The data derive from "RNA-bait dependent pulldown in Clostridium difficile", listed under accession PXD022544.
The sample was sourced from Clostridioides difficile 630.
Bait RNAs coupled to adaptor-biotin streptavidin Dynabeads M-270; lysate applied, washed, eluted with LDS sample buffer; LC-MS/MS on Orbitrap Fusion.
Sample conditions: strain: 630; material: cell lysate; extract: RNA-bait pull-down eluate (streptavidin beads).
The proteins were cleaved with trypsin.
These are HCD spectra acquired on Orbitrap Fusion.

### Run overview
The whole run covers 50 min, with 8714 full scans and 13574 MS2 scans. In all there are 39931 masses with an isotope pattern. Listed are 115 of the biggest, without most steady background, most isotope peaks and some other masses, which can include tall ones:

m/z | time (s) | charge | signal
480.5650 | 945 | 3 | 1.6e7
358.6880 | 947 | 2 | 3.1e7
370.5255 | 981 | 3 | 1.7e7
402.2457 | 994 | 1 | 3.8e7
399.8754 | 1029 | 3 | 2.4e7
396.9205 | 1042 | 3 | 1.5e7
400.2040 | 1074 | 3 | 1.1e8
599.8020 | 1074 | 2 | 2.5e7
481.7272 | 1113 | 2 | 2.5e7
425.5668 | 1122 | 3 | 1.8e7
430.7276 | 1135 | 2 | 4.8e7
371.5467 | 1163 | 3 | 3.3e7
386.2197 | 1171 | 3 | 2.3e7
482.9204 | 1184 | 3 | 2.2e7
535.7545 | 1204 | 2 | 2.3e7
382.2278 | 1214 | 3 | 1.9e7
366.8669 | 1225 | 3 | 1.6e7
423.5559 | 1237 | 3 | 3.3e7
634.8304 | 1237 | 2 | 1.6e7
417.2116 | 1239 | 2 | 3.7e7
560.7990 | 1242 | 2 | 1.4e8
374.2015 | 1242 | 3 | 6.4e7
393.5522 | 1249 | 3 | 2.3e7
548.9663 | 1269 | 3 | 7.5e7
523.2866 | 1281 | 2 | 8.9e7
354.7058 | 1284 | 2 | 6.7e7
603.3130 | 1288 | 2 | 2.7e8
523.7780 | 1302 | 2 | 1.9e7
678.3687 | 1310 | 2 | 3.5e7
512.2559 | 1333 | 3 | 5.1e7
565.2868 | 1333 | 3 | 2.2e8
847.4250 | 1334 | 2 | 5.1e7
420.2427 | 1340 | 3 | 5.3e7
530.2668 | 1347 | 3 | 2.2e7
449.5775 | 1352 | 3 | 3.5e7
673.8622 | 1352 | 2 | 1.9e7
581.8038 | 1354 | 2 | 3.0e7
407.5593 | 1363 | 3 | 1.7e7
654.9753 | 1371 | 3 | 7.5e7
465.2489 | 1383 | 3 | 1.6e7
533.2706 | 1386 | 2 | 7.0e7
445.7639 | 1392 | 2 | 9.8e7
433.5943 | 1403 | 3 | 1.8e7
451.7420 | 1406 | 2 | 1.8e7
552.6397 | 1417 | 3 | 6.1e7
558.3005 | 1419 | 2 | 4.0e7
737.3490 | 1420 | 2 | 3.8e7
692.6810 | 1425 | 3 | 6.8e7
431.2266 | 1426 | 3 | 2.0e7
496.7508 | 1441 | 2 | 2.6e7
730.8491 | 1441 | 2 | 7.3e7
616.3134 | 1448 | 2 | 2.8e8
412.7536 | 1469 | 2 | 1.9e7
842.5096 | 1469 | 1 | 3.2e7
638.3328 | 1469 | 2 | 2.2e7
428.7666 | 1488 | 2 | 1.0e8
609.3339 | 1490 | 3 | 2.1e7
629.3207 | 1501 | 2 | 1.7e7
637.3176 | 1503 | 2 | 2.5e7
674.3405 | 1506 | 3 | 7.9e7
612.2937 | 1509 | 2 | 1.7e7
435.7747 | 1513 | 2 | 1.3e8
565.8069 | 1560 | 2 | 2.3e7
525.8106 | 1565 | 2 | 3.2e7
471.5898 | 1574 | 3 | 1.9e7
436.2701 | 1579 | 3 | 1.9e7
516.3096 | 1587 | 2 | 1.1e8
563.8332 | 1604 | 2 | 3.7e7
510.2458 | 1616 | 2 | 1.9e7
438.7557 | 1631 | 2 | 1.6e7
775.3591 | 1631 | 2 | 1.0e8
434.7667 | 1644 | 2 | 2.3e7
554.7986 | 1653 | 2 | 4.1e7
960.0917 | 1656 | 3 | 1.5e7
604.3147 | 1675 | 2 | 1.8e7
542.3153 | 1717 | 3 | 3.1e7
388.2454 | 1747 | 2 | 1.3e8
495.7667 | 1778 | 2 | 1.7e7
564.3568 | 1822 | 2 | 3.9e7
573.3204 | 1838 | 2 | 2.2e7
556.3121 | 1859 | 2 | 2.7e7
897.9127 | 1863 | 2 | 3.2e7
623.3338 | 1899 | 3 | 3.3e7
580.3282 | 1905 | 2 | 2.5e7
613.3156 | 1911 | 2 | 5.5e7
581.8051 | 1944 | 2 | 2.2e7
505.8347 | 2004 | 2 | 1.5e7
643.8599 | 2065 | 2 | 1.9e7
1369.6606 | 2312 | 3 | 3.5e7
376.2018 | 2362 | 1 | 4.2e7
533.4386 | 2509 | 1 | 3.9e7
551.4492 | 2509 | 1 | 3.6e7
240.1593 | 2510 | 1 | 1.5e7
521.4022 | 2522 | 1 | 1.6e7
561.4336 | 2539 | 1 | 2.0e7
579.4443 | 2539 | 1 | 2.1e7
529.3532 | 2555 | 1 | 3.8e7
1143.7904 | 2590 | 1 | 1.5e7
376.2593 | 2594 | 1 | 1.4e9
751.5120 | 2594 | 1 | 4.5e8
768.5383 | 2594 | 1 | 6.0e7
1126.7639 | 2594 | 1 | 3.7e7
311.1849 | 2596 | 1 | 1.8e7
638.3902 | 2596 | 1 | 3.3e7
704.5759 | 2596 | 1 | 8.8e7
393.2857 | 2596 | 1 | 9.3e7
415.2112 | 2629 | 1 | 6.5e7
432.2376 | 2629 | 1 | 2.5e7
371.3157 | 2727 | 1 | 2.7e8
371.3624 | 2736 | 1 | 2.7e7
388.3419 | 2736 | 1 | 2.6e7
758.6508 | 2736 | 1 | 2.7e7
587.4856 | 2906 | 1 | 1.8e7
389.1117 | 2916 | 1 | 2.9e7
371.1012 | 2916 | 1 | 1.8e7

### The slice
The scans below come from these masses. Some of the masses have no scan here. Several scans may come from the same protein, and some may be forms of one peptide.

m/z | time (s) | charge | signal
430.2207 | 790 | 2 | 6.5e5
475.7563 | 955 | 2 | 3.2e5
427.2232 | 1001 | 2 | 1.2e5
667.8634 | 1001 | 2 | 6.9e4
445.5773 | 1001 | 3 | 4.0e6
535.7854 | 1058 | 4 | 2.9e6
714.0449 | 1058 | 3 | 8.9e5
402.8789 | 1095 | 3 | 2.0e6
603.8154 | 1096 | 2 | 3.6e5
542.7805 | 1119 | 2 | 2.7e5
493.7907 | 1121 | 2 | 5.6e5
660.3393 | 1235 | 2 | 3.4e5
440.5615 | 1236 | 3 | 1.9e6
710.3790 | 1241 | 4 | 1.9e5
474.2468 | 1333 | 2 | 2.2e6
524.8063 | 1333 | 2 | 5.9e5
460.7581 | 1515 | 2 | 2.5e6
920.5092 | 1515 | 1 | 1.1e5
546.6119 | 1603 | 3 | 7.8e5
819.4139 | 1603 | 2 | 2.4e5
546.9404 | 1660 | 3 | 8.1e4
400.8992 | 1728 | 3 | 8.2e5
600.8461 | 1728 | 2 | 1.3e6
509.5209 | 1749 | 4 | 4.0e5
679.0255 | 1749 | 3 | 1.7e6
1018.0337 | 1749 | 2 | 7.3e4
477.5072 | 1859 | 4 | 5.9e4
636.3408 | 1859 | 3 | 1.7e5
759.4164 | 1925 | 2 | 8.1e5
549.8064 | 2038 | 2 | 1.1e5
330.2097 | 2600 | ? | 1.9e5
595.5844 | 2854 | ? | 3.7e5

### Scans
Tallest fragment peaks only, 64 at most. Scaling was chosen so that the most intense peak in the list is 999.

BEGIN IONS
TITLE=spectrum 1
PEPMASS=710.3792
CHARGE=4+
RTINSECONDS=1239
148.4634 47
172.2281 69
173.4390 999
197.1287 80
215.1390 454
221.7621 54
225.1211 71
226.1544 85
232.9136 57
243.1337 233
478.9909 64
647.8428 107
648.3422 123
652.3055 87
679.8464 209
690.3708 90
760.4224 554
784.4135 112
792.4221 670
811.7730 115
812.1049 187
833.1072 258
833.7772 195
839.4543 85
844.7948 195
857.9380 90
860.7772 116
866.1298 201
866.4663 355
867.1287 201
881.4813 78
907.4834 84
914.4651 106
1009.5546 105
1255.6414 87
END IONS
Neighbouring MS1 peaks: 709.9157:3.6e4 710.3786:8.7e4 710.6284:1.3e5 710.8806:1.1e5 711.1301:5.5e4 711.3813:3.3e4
Peak labels: y5 = 652.3055, y11++ = 679.8464, y13++ +PK = 792.4221, y21+++ = 833.1072, y22+++ +V = 866.1298, b2 +EL = 243.1337, b11 = 1255.6414, y11-CH4SO++ = 647.8428, y13-CH4SO++ = 760.4224, b2-H2O = 225.1211, b8-H2O = 881.4813, b9-H2O = 1009.5546, b16-NH3++ = 907.4834, a2 = 215.1390, y11-CH4SO++ M+1 = 648.3422, y22+++ M+1 = 866.4663
Hits:
1) ELVSNRVTQVEPKPRPVQETQM[+15.9949]TR (60%)
From: Stage 0 sporulation protein A homolog (spo0A, P52938), if the peptide is right

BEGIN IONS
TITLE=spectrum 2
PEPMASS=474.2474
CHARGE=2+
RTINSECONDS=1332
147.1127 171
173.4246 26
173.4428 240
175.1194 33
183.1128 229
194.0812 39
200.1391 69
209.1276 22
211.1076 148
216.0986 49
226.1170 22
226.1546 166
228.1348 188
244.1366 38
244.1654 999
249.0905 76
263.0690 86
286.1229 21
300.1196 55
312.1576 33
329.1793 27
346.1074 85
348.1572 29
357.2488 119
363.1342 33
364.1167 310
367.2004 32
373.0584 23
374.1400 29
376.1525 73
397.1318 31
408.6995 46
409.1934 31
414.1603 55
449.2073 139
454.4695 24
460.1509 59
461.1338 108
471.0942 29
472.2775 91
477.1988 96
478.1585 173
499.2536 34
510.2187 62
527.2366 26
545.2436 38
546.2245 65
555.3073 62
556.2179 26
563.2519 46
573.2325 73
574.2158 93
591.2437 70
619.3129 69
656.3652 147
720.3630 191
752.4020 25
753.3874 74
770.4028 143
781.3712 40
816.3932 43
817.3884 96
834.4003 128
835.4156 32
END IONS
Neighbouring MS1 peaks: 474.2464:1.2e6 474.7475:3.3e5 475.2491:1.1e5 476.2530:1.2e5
Peak labels: y1 +K = 147.1127, y2 +P = 244.1654, y3 +I = 357.2488, y4 +D = 472.2775, y5 +M[+15.9949] = 619.3129, y6 +T = 720.3630, y7 +N = 834.4003, b2 +LN = 228.1348, b3 +T = 329.1793, b5 +M[+15.9949]D = 591.2437, y2-H2O = 226.1546, y6-CH4SO = 656.3652, y7-CH4SO = 770.4028, y7-H2O = 816.3932, y7-H2O++ = 408.6995, y7-NH3++ = 409.1934, b2-NH3 = 211.1076, b3-NH3 = 312.1576, b5-H2O = 573.2325, b5-NH3 = 574.2158, a2 = 200.1391, a5 = 563.2519, internal NT = 216.0986, internal TM[+15.9949] = 249.0905, internal M[+15.9949]D = 263.0690, internal TM[+15.9949]D-H2O = 346.1074, internal NTM[+15.9949] = 363.1342, internal TM[+15.9949]D = 364.1167, internal M[+15.9949]DI = 376.1525, internal TM[+15.9949]DI = 477.1988, internal NTM[+15.9949]D = 478.1585
Hits:
1) LNTM[+15.9949]DIPK (99%)
From: Stage 0 sporulation protein A homolog (spo0A, P52938)

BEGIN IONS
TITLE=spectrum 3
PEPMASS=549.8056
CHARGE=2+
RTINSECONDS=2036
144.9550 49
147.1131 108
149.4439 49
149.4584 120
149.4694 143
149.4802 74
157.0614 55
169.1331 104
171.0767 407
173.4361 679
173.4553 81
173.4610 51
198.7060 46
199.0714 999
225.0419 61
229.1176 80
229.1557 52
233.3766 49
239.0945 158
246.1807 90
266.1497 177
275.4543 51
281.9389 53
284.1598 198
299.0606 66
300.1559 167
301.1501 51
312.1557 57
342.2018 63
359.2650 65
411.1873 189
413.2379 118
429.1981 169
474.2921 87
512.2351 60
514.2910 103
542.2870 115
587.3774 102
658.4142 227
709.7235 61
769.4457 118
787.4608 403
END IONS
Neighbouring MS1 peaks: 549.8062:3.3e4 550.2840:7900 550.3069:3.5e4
Peak labels: y1 +K = 147.1131, y2 +V = 246.1807, y3 +L = 359.2650, y4 +D = 474.2921, y5 +L = 587.3774, y6 +A = 658.4142, y7 +E = 787.4608, b2 +[+26.0157]-DG = 199.0714, b3 +I = 312.1557, b5 +EA = 512.2351, y2-NH3 = 229.1557, y7-H2O = 769.4457, a2 = 171.0767, a3 = 284.1598, internal LD = 229.1176, internal GIE = 300.1559, internal LDL = 342.2018, internal ALDL = 413.2379, internal EALD = 429.1981
Hits:
1) [+26.0157]-DGIEALDLVK (85%)
From: Stage 0 sporulation protein A homolog (spo0A, P52938)

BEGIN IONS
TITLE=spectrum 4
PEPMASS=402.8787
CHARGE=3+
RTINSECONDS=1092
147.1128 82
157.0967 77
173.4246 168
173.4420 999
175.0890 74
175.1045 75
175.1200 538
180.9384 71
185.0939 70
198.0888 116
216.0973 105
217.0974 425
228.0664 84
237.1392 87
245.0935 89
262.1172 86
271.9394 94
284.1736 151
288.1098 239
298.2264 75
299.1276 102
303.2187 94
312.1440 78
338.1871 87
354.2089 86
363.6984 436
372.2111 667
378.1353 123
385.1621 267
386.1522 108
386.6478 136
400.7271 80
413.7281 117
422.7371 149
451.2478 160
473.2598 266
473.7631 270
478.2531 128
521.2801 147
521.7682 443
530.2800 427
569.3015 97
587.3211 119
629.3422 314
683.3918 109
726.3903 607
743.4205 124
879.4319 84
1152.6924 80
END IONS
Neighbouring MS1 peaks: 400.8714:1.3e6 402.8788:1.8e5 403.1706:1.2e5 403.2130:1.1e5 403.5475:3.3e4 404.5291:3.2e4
Peak labels: y1 +R = 175.1200, y6 = 743.4205, y6++ = 372.2111, y7++ +T = 422.7371, y8++ +T = 473.2598, y9++ +N = 530.2800, b2 +FN = 262.1172, y5-NH3 = 629.3422, y6-NH3 = 726.3903, y6-NH3++ = 363.6984, y7-H2O++ = 413.7281, y9-H2O++ = 521.2801, y9-NH3++ = 521.7682, b2-NH3 = 245.0935, internal PS-CO = 157.0967, internal PS = 185.0939, internal NT-H2O = 198.0888, internal NT = 216.0973, internal PSRVE = 569.3015, y8++ M+1 = 473.7631
Hits:
1) FNTTPSRVER (99%)
From: Stage 0 sporulation protein A homolog (spo0A, P52938)

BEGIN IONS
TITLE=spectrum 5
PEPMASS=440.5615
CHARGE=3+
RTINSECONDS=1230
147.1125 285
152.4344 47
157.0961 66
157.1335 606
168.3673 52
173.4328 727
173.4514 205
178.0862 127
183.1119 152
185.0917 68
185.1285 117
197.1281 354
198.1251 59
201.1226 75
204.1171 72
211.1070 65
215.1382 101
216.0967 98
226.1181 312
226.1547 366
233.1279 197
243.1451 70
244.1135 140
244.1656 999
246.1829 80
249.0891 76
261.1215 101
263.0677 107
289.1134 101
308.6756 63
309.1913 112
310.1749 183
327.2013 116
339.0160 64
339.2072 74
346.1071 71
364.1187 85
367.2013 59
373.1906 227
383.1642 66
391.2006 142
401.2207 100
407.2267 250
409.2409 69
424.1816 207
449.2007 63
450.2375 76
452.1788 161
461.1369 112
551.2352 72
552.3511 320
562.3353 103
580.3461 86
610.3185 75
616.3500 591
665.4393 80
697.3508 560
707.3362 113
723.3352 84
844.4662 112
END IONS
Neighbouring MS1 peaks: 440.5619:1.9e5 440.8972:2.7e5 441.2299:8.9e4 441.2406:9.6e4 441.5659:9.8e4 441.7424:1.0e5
Relative to scan 2, this peptide measures about 372.18 Da heavier. The peaks in common include that scan's y1 and y2. Shifted by that mass: that scan's y4 to 844.4662 (y7 here).
Peak labels: y1 +K = 147.1125, y2 +P = 244.1656, y3 +M[+15.9949] = 391.2006, y5 +PK = 616.3500, y5++ = 308.6756, y7 +DI = 844.4662, y2-H2O = 226.1547, y3-CH4SO = 327.2013, y3-H2O = 373.1906, y5-CH4SO = 552.3511, b2-NH3 = 211.1070, internal TM[+15.9949]D-H2O = 346.1071, internal TM[+15.9949]D = 364.1187
Hits:
1) LNTM[+15.9949]DIPKM[+15.9949]PK (99%)
From: Stage 0 sporulation protein A homolog (spo0A, P52938)

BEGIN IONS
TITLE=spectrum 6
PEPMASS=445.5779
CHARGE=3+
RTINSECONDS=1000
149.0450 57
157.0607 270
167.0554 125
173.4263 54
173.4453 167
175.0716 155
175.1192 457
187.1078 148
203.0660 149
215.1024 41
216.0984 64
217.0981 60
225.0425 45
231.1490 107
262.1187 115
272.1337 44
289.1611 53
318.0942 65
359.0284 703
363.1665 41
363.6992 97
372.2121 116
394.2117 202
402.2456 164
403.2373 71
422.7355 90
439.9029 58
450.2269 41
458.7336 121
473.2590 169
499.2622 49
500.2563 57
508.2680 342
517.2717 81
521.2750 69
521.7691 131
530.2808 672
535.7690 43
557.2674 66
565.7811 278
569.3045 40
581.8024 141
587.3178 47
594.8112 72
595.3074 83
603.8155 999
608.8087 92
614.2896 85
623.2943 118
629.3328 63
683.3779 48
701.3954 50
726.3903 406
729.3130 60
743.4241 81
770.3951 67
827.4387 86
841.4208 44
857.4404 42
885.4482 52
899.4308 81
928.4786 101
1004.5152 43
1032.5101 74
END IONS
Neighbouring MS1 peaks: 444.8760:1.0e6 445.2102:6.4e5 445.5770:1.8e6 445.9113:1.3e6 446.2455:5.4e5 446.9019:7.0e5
Relative to scan 4, this peptide measures about 128.10 Da heavier. Recurring here: that scan's y1, y6, y6++, y7++, y8++ and y9++.
Peak labels: y1 +R = 175.1192, y6 = 743.4241, y6++ = 372.2121, y7++ +T = 422.7355, y8++ +T = 473.2590, y9++ +N = 530.2808, y10++ +F = 603.8155, y5-NH3 = 629.3328, y6-NH3 = 726.3903, y6-NH3++ = 363.6992, y7-NH3 = 827.4387, y8-NH3 = 928.4786, y9-H2O++ = 521.2750, y9-NH3++ = 521.7691, y10-H2O++ = 594.8112, y10-NH3++ = 595.3074, precursor-NH3+++ = 439.9029, internal NT = 216.0984, internal FN = 262.1187, internal FNT = 363.1665, internal PSRVE = 569.3045
Hits:
1) KFNTTPSRVER (99%)
From: Stage 0 sporulation protein A homolog (spo0A, P52938)

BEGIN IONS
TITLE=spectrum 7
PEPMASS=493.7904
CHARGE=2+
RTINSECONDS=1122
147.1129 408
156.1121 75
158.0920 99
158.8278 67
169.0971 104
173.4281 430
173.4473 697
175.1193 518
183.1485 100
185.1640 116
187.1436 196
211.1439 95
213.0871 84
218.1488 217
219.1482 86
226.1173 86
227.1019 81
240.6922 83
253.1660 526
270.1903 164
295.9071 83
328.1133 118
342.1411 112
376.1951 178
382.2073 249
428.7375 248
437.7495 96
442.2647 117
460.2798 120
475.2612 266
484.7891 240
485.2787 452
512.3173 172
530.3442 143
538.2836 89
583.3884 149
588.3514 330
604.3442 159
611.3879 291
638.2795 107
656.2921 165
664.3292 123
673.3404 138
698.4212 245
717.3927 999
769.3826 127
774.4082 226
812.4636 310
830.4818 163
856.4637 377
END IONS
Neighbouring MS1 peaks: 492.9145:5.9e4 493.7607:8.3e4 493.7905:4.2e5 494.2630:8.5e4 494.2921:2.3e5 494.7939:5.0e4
Peak labels: y1 +R = 175.1193, y3 +SN = 376.1951, y4 +V = 475.2612, y5 +L = 588.3514, y6 +E = 717.3927, b2 +IR = 270.1903, b4 +EL = 512.3173, b5 +V = 611.3879, b6 +S = 698.4212, b7 +N = 812.4636, y1-NH3 = 158.0920, y7-NH3 = 856.4637, y7-NH3++ = 428.7375, b2-NH3 = 253.1660, b3-NH3 = 382.2073, precursor-H2O++ = 484.7891, precursor-NH3++ = 485.2787
Hits:
1) IRELVSNR (99%)
From: Stage 0 sporulation protein A homolog (spo0A, P52938)

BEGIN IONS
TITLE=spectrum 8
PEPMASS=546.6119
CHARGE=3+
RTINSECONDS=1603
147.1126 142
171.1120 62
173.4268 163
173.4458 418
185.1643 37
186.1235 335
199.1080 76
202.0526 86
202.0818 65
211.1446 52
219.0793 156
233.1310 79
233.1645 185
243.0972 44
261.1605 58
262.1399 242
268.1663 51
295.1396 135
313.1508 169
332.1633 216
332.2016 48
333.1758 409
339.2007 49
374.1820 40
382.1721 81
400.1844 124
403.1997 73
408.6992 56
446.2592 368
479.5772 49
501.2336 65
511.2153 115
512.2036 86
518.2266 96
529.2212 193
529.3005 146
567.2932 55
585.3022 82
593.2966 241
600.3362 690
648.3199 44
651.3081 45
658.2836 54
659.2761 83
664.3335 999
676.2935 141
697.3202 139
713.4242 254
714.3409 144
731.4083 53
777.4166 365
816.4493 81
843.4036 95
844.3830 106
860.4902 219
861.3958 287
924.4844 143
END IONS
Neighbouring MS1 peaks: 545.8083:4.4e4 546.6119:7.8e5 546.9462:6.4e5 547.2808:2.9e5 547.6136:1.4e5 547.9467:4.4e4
Peak labels: y1 +K = 147.1126, y2 +D = 262.1399, y3 +A = 333.1758, y4 +I = 446.2592, y5 +M[+15.9949] = 593.2966, y6 +A = 664.3335, y7 +I = 777.4166, y8 +F = 924.4844, b2 +GK = 186.1235, b6 = 585.3022, b7 +E = 714.3409, y5-CH4SO = 529.3005, y6-CH4SO = 600.3362, y8-CH4SO = 860.4902, b6-H2O = 567.2932, b7-NH3 = 697.3202, b8-H2O = 843.4036, b8-NH3 = 844.3830, internal PT-CO = 171.1120, internal PT = 199.1080, internal NS = 202.0818, internal AM[+15.9949] = 219.0793, internal FI-CO = 233.1645, internal FI = 261.1605, internal PTN-H2O = 295.1396, internal PTN = 313.1508, internal IAM[+15.9949] = 332.1633, internal PTNS = 400.1844, internal AM[+15.9949]IA = 403.1997, internal PTNSE = 529.2212, internal PTNSEF = 676.2935
Hits:
1) GKPTNSEFIAM[+15.9949]IADK (99%)
From: Stage 0 sporulation protein A homolog (spo0A, P52938)

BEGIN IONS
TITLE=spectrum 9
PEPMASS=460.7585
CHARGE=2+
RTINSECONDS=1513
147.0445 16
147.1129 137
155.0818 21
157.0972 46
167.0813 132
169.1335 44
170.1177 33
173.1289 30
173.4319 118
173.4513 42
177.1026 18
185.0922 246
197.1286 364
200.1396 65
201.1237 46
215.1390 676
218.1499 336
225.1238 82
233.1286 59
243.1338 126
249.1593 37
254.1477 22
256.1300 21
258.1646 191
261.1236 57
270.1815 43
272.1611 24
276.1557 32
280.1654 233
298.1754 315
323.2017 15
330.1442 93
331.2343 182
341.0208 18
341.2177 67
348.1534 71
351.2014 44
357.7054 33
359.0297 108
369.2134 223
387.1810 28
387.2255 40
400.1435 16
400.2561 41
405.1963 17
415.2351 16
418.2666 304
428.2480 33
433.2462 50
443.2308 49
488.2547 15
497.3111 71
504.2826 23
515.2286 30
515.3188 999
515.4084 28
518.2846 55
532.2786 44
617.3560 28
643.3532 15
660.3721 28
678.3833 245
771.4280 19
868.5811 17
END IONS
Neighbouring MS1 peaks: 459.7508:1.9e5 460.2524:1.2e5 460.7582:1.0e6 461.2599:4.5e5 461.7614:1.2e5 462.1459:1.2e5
Peak labels: y1 +K = 147.1129, y2 +A = 218.1499, y3 +I = 331.2343, y4 +S = 418.2666, y5 +P = 515.3188, y5++ = 258.1646, y6 +Y = 678.3833, b2 +EL = 243.1338, y2-H2O = 200.1396, y2-NH3 = 201.1237, y4-H2O = 400.2561, y5-H2O = 497.3111, y5-H2O++ = 249.1593, y6-H2O = 660.3721, b2-H2O = 225.1238, a2 = 215.1390, internal PS-CO = 157.0972, internal PS-H2O = 167.0813, internal PS = 185.0922, internal YP-CO = 233.1286, internal SIA-H2O = 254.1477, internal YP = 261.1236, internal SIA = 272.1611, internal PSI-H2O = 280.1654, internal PSI = 298.1754, internal YPS-H2O = 330.1442, internal YPS = 348.1534, internal PSIA = 369.2134
Hits:
1) ELYPSIAK (99%)
From: Stage 0 sporulation protein A homolog (spo0A, P52938)

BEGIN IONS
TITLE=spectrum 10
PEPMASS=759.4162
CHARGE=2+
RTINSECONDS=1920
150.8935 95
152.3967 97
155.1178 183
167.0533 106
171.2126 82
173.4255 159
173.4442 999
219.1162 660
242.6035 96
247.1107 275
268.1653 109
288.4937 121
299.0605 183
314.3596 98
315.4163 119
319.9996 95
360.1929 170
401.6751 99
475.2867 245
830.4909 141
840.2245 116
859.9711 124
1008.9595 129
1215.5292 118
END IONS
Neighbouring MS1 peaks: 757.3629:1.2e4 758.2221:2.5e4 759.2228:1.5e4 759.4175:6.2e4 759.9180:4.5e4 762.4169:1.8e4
Peak labels: y5 = 475.2867, y8 +ELL = 830.4909, b2 +M[+15.9949]V = 247.1107, b3 +I = 360.1929, a2 = 219.1162
Hits:
1) M[+15.9949]VIDNVELLGAVTK (90%)
From: Stage 0 sporulation protein A homolog (spo0A, P52938)

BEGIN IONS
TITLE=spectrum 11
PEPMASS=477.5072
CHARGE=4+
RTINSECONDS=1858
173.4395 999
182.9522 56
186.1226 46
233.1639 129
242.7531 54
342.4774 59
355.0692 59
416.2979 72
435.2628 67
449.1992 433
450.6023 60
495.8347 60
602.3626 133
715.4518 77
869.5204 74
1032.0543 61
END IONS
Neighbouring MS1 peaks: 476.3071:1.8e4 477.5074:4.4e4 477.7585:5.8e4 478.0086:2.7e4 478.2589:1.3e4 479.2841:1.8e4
Against scan 8, this peptide measures about 269.19 Da heavier. The peaks in common include scan 8's b2. Moved by the same mass: scan 8's y1 to 416.2979 (y3 here), y3 to 602.3626 (y5 here), y4 to 715.4518 (y6 here).
Peak labels: y3 +KLR = 416.2979, y5 +AD = 602.3626, y6 +I = 715.4518, b2 +GK = 186.1226, y8-CH4SO = 869.5204
Hits:
1) GKPTNSEFIAM[+15.9949]IADKLR (90%)
From: Stage 0 sporulation protein A homolog (spo0A, P52938)

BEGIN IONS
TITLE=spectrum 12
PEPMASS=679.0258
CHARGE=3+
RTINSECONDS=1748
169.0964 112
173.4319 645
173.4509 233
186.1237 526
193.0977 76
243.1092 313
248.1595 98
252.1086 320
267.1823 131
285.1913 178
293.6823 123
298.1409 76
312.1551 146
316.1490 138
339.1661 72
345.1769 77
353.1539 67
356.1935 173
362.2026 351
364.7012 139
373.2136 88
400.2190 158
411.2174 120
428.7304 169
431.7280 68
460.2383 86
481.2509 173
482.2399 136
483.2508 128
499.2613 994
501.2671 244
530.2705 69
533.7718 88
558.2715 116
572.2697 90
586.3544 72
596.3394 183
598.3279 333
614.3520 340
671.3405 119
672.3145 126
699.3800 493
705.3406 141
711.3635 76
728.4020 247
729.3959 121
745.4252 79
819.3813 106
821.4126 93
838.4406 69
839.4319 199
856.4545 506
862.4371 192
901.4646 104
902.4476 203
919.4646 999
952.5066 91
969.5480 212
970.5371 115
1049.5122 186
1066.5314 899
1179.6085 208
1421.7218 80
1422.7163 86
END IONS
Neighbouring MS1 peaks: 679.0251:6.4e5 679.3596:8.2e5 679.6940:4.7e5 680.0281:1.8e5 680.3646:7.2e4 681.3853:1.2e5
Peak labels: y2 +TK = 248.1595, y3 +N = 362.2026, y4 +H = 499.2613, y5 +V = 598.3279, y6 +T = 699.3800, y7 +Y = 862.4371, y7++ = 431.7280, y8 +G = 919.4646, y8++ = 460.2383, y9 +F = 1066.5314, y9++ = 533.7718, y10 +L = 1179.6085, y12 +NQ = 1421.7218, y12++ = 711.3635, b2 +GK = 186.1237, b3 +V = 285.1913, b4 +D = 400.2190, b5 +T = 501.2671, b6 +I = 614.3520, b7 +N = 728.4020, b7++ = 364.7012, b8 +Q = 856.4545, b8++ = 428.7304, b9 +L = 969.5480, y3-NH3 = 345.1769, y4-H2O = 481.2509, y4-NH3 = 482.2399, y8-H2O = 901.4646, y8-NH3 = 902.4476, y9-NH3 = 1049.5122, b2-NH3 = 169.0964, b3-H2O = 267.1823, b5-H2O = 483.2508, b6-H2O = 596.3394, b7-NH3++ = 356.1935, b8-H2O = 838.4406, b8-NH3 = 839.4319, b9-NH3 = 952.5066, a6 = 586.3544, internal NQ = 243.1092, internal HN = 252.1086, internal VDT-H2O = 298.1409, internal VDT = 316.1490, y12 M+1 = 1422.7163
Hits:
1) GKVDTINQLFGYTVHNTK (99%)
From: Stage 0 sporulation protein A homolog (spo0A, P52938)

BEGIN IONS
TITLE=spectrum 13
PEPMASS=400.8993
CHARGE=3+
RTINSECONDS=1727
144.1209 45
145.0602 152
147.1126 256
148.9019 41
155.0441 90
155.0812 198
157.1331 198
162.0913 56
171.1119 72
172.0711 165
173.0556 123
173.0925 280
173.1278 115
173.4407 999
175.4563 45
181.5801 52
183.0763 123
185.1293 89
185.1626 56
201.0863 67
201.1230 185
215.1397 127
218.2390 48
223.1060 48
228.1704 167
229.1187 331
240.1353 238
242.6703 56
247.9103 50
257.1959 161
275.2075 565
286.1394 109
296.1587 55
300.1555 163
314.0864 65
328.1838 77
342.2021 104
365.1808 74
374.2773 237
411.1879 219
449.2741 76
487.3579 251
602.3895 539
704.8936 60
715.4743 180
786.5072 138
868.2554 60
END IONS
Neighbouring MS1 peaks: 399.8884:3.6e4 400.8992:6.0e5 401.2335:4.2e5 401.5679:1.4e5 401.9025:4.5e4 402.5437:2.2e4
Peak labels: y1 +K = 147.1126, y2 +K = 275.2075, y3 +V = 374.2773, y4 +L = 487.3579, y5 +D = 602.3895, y6 +L = 715.4743, y7 +A = 786.5072, b2 +DG = 173.0556, b3 +I = 286.1394, y2-H2O = 257.1959, y8-H2O++ = 449.2741, b2-H2O = 155.0441, a2 = 145.0602, internal GIE = 300.1555, internal DLV = 328.1838, internal LDL = 342.2021
Hits:
1) DGIEALDLVKK (99%)
From: Stage 0 sporulation protein A homolog (spo0A, P52938)

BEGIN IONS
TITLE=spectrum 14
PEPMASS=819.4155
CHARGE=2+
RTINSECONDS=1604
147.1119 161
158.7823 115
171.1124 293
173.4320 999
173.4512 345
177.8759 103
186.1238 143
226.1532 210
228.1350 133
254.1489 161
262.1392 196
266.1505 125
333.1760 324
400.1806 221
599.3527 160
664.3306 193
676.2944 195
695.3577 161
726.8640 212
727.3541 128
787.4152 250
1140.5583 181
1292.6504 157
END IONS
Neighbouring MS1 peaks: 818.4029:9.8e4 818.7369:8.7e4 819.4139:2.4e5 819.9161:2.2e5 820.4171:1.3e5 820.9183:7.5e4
The same neutral mass as scan 8, in a different charge state and at about the same time. Recurring here: that scan's b2, y1, y2, y3 and y6.
Peak labels: y1 +K = 147.1119, y2 +D = 262.1392, y3 +A = 333.1760, y6 +AM[+15.9949]I = 664.3306, y10 = 1140.5583, y13++ +PTN = 726.8640, b2 +GK = 186.1238, b3-NH3 = 266.1505, precursor-CH4SO++ = 787.4152, internal PTNS = 400.1806, internal PTNSEF = 676.2944
Hits:
1) GKPTNSEFIAM[+15.9949]IADK (90%)
From: Stage 0 sporulation protein A homolog (spo0A, P52938)

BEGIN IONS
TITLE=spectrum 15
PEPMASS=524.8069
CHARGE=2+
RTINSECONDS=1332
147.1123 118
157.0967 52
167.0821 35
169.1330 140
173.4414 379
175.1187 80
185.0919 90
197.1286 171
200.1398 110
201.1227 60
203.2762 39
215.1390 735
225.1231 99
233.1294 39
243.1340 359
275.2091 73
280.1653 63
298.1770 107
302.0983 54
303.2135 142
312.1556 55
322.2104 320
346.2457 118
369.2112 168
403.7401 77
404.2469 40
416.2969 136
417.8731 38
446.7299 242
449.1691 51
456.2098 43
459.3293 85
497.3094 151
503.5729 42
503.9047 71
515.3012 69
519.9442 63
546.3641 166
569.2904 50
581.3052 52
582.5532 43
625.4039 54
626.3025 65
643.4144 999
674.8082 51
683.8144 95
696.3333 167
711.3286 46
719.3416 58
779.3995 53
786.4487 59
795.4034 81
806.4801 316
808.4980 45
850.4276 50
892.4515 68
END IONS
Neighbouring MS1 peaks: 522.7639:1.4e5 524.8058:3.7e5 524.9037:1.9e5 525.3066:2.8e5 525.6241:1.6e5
Relative to scan 9, the neutral mass is about 128.10 Da heavier. Shared peaks include that scan's b2 and y1. Shifted by that mass, divided by the ion's charge: that scan's y2 to 346.2457 (y3 here), y3 to 459.3293 (y4 here), y4 to 546.3641 (y5 here), y5 to 643.4144 (y6 here), y5++ to 322.2104 (y6++ here).
Peak labels: y1 +K = 147.1123, y2 +K = 275.2091, y3 +A = 346.2457, y4 +I = 459.3293, y5 +S = 546.3641, y6 +P = 643.4144, y6++ = 322.2104, y7 +Y = 806.4801, y7++ = 403.7401, b2 +EL = 243.1340, y6-H2O = 625.4039, b2-H2O = 225.1231, a2 = 215.1390, internal PS-CO = 157.0967, internal PS-H2O = 167.0821, internal PS = 185.0919, internal AK = 200.1398, internal SI = 201.1227, internal PSI-H2O = 280.1653, internal PSI = 298.1770, internal PSIA = 369.2112, internal PSIAK = 497.3094
Hits:
1) ELYPSIAKK (99%)
From: Stage 0 sporulation protein A homolog (spo0A, P52938)

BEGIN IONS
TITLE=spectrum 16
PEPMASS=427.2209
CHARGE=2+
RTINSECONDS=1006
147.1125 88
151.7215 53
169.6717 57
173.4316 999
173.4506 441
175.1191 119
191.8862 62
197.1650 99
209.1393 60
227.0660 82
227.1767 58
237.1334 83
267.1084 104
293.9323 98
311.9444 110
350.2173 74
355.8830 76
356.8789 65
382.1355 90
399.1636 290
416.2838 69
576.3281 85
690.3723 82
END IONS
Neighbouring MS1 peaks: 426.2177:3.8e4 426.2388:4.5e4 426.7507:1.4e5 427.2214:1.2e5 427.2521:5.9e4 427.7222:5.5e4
Peak labels: none
Hits: no confident match

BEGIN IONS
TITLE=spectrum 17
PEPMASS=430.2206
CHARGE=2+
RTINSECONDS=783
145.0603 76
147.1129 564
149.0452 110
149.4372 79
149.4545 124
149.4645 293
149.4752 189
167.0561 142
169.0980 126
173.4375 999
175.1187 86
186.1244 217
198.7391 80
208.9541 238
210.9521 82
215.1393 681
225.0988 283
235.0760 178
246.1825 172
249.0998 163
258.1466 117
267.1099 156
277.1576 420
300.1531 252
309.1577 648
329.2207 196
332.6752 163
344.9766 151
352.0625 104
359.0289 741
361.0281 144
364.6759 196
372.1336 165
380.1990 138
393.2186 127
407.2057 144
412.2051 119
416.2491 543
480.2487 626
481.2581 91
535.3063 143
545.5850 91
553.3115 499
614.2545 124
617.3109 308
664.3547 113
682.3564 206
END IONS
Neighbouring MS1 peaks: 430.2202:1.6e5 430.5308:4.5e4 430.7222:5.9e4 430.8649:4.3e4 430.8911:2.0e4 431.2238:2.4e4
Peak labels: y1 +K = 147.1129, y2 +V = 246.1825, y3 +M[+15.9949] = 393.2186, y4 +S = 480.2487, y5 +H = 617.3109, y5++ = 309.1577, b3 +LEH = 380.1990, b5 +SM[+15.9949] = 614.2545, y3-CH4SO = 329.2207, y4-CH4SO = 416.2491, y5-CH4SO = 553.3115, y5-CH4SO++ = 277.1576, y5-H2O++ = 300.1531, y6-CH4SO = 682.3564, y6-H2O++ = 364.6759, a2 = 215.1393, internal HSM[+15.9949] = 372.1336
Hits:
1) LEHSM[+15.9949]VK (98%)
From: Stage 0 sporulation protein A homolog (spo0A, P52938)

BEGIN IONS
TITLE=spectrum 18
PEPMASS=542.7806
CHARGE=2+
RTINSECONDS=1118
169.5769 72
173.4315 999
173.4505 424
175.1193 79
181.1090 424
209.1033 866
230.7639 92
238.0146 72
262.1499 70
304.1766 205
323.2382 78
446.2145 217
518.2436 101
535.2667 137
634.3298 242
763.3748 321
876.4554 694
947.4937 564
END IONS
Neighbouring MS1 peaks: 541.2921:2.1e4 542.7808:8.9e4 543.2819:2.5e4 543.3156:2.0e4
Peak labels: y1 +R = 175.1193, y2 +S = 262.1499, y4 +AW[+15.9949] = 535.2667, y5 +V = 634.3298, y6 +E = 763.3748, y7 +I = 876.4554, y8 +A = 947.4937, b2 +HA = 209.1033, y3-H2O = 446.2145, b3-H2O = 304.1766, a2 = 181.1090
Hits:
1) HAIEVAW[+15.9949]SR (75%)
From: Stage 0 sporulation protein A homolog (spo0A, P52938), if the peptide is right

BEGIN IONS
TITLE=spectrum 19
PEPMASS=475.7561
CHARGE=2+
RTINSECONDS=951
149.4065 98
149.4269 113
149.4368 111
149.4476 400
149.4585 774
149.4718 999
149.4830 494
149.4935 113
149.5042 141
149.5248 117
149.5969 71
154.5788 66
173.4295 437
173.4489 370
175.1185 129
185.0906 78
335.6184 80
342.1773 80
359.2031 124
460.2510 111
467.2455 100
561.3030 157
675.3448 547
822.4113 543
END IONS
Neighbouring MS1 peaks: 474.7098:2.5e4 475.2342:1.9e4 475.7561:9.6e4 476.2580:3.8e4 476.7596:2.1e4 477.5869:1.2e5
Peak labels: y1 +R = 175.1185, y3 +PS = 359.2031, y4 +T = 460.2510, y5 +T = 561.3030, y6 +N = 675.3448, y7 +F = 822.4113, y3-NH3 = 342.1773, precursor-NH3++ = 467.2455
Hits:
1) KFNTTPSR (99%)
From: Stage 0 sporulation protein A homolog (spo0A, P52938)

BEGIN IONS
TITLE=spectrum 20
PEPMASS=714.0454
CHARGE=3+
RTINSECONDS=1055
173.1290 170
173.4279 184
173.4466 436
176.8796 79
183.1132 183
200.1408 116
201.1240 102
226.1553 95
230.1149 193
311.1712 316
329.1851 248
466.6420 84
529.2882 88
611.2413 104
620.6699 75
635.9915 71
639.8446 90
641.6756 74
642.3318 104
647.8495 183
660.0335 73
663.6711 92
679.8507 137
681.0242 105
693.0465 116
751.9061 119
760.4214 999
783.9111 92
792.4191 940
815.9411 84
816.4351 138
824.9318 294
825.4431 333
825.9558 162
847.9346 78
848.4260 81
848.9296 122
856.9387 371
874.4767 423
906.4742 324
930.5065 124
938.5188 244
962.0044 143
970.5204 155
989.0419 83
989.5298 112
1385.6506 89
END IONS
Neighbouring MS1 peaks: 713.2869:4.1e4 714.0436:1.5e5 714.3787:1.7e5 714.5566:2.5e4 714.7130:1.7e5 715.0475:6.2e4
Peak labels: y11++ = 679.8507, y13++ +PK = 792.4191, y14++ +E = 856.9387, y15++ +V = 906.4742, y16++ +Q = 970.5204, y17+++ +T = 681.0242, b2 +VT = 201.1240, b3 +Q = 329.1851, y11-CH4SO++ = 647.8495, y13-CH4SO++ = 760.4214, y13-NH3++ = 783.9111, y14-H2O++ = 847.9346, y14-NH3++ = 848.4260, y15-CH4SO++ = 874.4767, y16-NH3++ = 962.0044, b2-H2O = 183.1132, b3-H2O = 311.1712, a2 = 173.1290, y14-NH3++ M+1 = 848.9296
Hits:
1) VTQVEPKPRPVQETQM[+15.9949]TR (90%)
From: Stage 0 sporulation protein A homolog (spo0A, P52938)

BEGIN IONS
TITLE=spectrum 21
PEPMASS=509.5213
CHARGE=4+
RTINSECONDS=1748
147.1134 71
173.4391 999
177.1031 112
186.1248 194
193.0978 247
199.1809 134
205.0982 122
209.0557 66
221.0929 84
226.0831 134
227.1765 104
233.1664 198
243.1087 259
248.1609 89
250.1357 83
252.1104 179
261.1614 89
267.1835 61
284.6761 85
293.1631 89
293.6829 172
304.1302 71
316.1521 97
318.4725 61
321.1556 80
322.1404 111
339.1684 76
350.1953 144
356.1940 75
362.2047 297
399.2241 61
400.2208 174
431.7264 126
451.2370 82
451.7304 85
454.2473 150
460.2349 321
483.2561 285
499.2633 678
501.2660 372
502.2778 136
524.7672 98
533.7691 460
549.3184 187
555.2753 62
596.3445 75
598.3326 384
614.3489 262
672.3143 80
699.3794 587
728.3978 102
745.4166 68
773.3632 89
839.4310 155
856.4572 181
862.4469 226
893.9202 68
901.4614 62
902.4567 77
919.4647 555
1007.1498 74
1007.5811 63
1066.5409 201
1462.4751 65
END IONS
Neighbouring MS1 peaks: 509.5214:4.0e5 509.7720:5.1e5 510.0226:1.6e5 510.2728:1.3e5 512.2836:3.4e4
The same neutral mass as scan 12, in a different charge state and at about the same time. Shared peaks include scan 12's y5, y6, y7, y7++, y8, y8++, y9 and y9++.
Peak labels: y1 +K = 147.1134, y2 +T = 248.1609, y3 +N = 362.2047, y4 +H = 499.2633, y4++ = 250.1357, y5 +V = 598.3326, y6 +T = 699.3794, y6++ = 350.1953, y7 +Y = 862.4469, y7++ = 431.7264, y8 +G = 919.4647, y8++ = 460.2349, y9 +F = 1066.5409, y9++ = 533.7691, b2 +GK = 186.1248, b4 +VD = 400.2208, b5 +T = 501.2660, b6 +I = 614.3489, b7 +N = 728.3978, b8 +Q = 856.4572, y8-H2O = 901.4614, y8-H2O++ = 451.2370, y8-NH3++ = 451.7304, y9-H2O++ = 524.7672, b3-H2O = 267.1835, b5-H2O = 483.2561, b6-H2O = 596.3445, b7-NH3++ = 356.1940, b8-NH3 = 839.4310, internal FG-CO = 177.1031, internal GY-CO = 193.0978, internal FG = 205.0982, internal GY = 221.0929, internal LF-CO = 233.1664, internal NQ = 243.1087, internal HN = 252.1104, internal LF = 261.1614, internal GYT-H2O = 304.1302, internal VDT = 316.1521, internal GYT = 322.1404
Hits:
1) GKVDTINQLFGYTVHNTK (99%)
From: Stage 0 sporulation protein A homolog (spo0A, P52938)

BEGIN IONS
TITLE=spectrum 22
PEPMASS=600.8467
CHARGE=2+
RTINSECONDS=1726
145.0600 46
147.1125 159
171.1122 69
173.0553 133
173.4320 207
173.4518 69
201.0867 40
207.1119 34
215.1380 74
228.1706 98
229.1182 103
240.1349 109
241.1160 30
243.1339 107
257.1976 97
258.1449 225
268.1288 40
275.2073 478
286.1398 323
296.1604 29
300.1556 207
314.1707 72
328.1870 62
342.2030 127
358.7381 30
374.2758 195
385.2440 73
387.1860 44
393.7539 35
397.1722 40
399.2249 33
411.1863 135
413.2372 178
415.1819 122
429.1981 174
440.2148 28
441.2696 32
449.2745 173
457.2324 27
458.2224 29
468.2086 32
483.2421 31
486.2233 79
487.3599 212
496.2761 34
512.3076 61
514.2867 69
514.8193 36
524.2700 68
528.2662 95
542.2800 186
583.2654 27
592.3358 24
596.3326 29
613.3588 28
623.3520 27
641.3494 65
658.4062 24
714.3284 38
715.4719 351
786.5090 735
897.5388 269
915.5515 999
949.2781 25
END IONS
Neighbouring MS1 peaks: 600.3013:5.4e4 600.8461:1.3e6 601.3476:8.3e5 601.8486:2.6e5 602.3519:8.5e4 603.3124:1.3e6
The same neutral mass as scan 13, at another charge and at about the same time. The peaks in common include scan 13's b2, b3, y1, y2, y3, y4, y6 and y7.
Peak labels: y1 +K = 147.1125, y2 +K = 275.2073, y3 +V = 374.2758, y4 +L = 487.3599, y6 +LD = 715.4719, y7 +A = 786.5090, y7++ = 393.7539, y8 +E = 915.5515, y9++ +I = 514.8193, b2 +DG = 173.0553, b3 +I = 286.1398, b4 +E = 415.1819, b5 +A = 486.2233, b7 +LD = 714.3284, y2-H2O = 257.1976, y7-NH3++ = 385.2440, y8-H2O = 897.5388, y8-H2O++ = 449.2745, b3-H2O = 268.1288, b4-H2O = 397.1722, b5-H2O = 468.2086, a2 = 145.0600, a3 = 258.1449, a4 = 387.1860, a5 = 458.2224, precursor-NH3++ = 592.3358, internal GI = 171.1122, internal EA = 201.0867, internal IE-CO = 215.1380, internal VK = 228.1706, internal LD = 229.1182, internal IE = 243.1339, internal IEA-H2O = 296.1604, internal GIE = 300.1556, internal IEA = 314.1707, internal DLV = 328.1870, internal LDL = 342.2030, internal ALDL = 413.2372, internal EALD = 429.1981, internal LDLV = 441.2696
Hits:
1) DGIEALDLVKK (99%)
From: Stage 0 sporulation protein A homolog (spo0A, P52938)

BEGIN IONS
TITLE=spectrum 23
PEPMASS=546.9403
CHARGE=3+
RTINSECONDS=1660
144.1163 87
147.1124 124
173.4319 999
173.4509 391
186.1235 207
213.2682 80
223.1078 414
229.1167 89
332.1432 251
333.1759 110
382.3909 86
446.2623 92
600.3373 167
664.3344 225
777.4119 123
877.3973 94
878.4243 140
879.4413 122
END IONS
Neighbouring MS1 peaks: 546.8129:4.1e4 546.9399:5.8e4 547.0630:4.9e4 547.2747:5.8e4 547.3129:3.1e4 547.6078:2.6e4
Relative to scan 14, this peptide measures about 0.98 Da heavier. Shared peaks include that scan's b2, y1, y3 and y6.
Peak labels: y1 +K = 147.1124, y3 +AD = 333.1759, y4 +I = 446.2623, y6 +AM[+15.9949] = 664.3344, y7 +I = 777.4119, b2 +GK = 186.1235, y6-CH4SO = 600.3373
Hits:
1) GKPTN[+0.9840]SEFIAM[+15.9949]IADK (85%)
From: Stage 0 sporulation protein A homolog (spo0A, P52938)

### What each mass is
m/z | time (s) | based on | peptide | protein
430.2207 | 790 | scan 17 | LEHSM[+15.9949]VK | spo0A
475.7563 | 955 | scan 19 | KFNTTPSR | spo0A
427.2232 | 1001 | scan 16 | unassigned | -
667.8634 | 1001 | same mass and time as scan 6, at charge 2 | KFNTTPSRVER | spo0A
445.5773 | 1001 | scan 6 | KFNTTPSRVER | spo0A
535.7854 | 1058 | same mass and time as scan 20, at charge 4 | VTQVEPKPRPVQETQM[+15.9949]TR | spo0A
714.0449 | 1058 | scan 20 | VTQVEPKPRPVQETQM[+15.9949]TR | spo0A
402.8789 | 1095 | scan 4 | FNTTPSRVER | spo0A
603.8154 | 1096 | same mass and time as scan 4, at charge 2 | FNTTPSRVER | spo0A
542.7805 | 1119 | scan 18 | HAIEVAW[+15.9949]SR (uncertain) | spo0A, if the peptide is right
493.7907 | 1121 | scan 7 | IRELVSNR | spo0A
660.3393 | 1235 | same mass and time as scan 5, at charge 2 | LNTM[+15.9949]DIPKM[+15.9949]PK | spo0A
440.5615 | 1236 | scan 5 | LNTM[+15.9949]DIPKM[+15.9949]PK | spo0A
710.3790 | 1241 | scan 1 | ELVSNRVTQVEPKPRPVQETQM[+15.9949]TR (uncertain) | spo0A, if the peptide is right
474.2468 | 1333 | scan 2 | LNTM[+15.9949]DIPK | spo0A
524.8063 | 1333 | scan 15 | ELYPSIAKK | spo0A
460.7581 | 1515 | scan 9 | ELYPSIAK | spo0A
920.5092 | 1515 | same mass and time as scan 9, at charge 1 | ELYPSIAK | spo0A
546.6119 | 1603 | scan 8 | GKPTNSEFIAM[+15.9949]IADK | spo0A
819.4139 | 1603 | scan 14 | GKPTNSEFIAM[+15.9949]IADK | spo0A
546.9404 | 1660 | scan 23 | GKPTN[+0.9840]SEFIAM[+15.9949]IADK | spo0A
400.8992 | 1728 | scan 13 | DGIEALDLVKK | spo0A
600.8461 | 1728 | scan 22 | DGIEALDLVKK | spo0A
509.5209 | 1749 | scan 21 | GKVDTINQLFGYTVHNTK | spo0A
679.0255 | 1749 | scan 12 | GKVDTINQLFGYTVHNTK | spo0A
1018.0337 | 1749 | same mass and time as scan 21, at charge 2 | GKVDTINQLFGYTVHNTK | spo0A
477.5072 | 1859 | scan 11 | GKPTNSEFIAM[+15.9949]IADKLR | spo0A
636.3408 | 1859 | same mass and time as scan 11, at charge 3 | GKPTNSEFIAM[+15.9949]IADKLR | spo0A
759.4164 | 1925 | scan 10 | M[+15.9949]VIDNVELLGAVTK | spo0A
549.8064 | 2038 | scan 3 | [+26.0157]-DGIEALDLVK | spo0A
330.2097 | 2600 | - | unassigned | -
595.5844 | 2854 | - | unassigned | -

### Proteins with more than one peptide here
- Scans 2, 3, 4, 5, 6, 7, 8, 9, 10, 11, 12, 13, 14, 15, 17, 19, 20, 21, 22 and 23: 16 peptides of Stage 0 sporulation protein A homolog (spo0A, P52938). These scans cover residues 42-52, 76-86, 124-149, 188-220 and 233-274 of its 274 residues. Scans 1 and 18 may belong here too.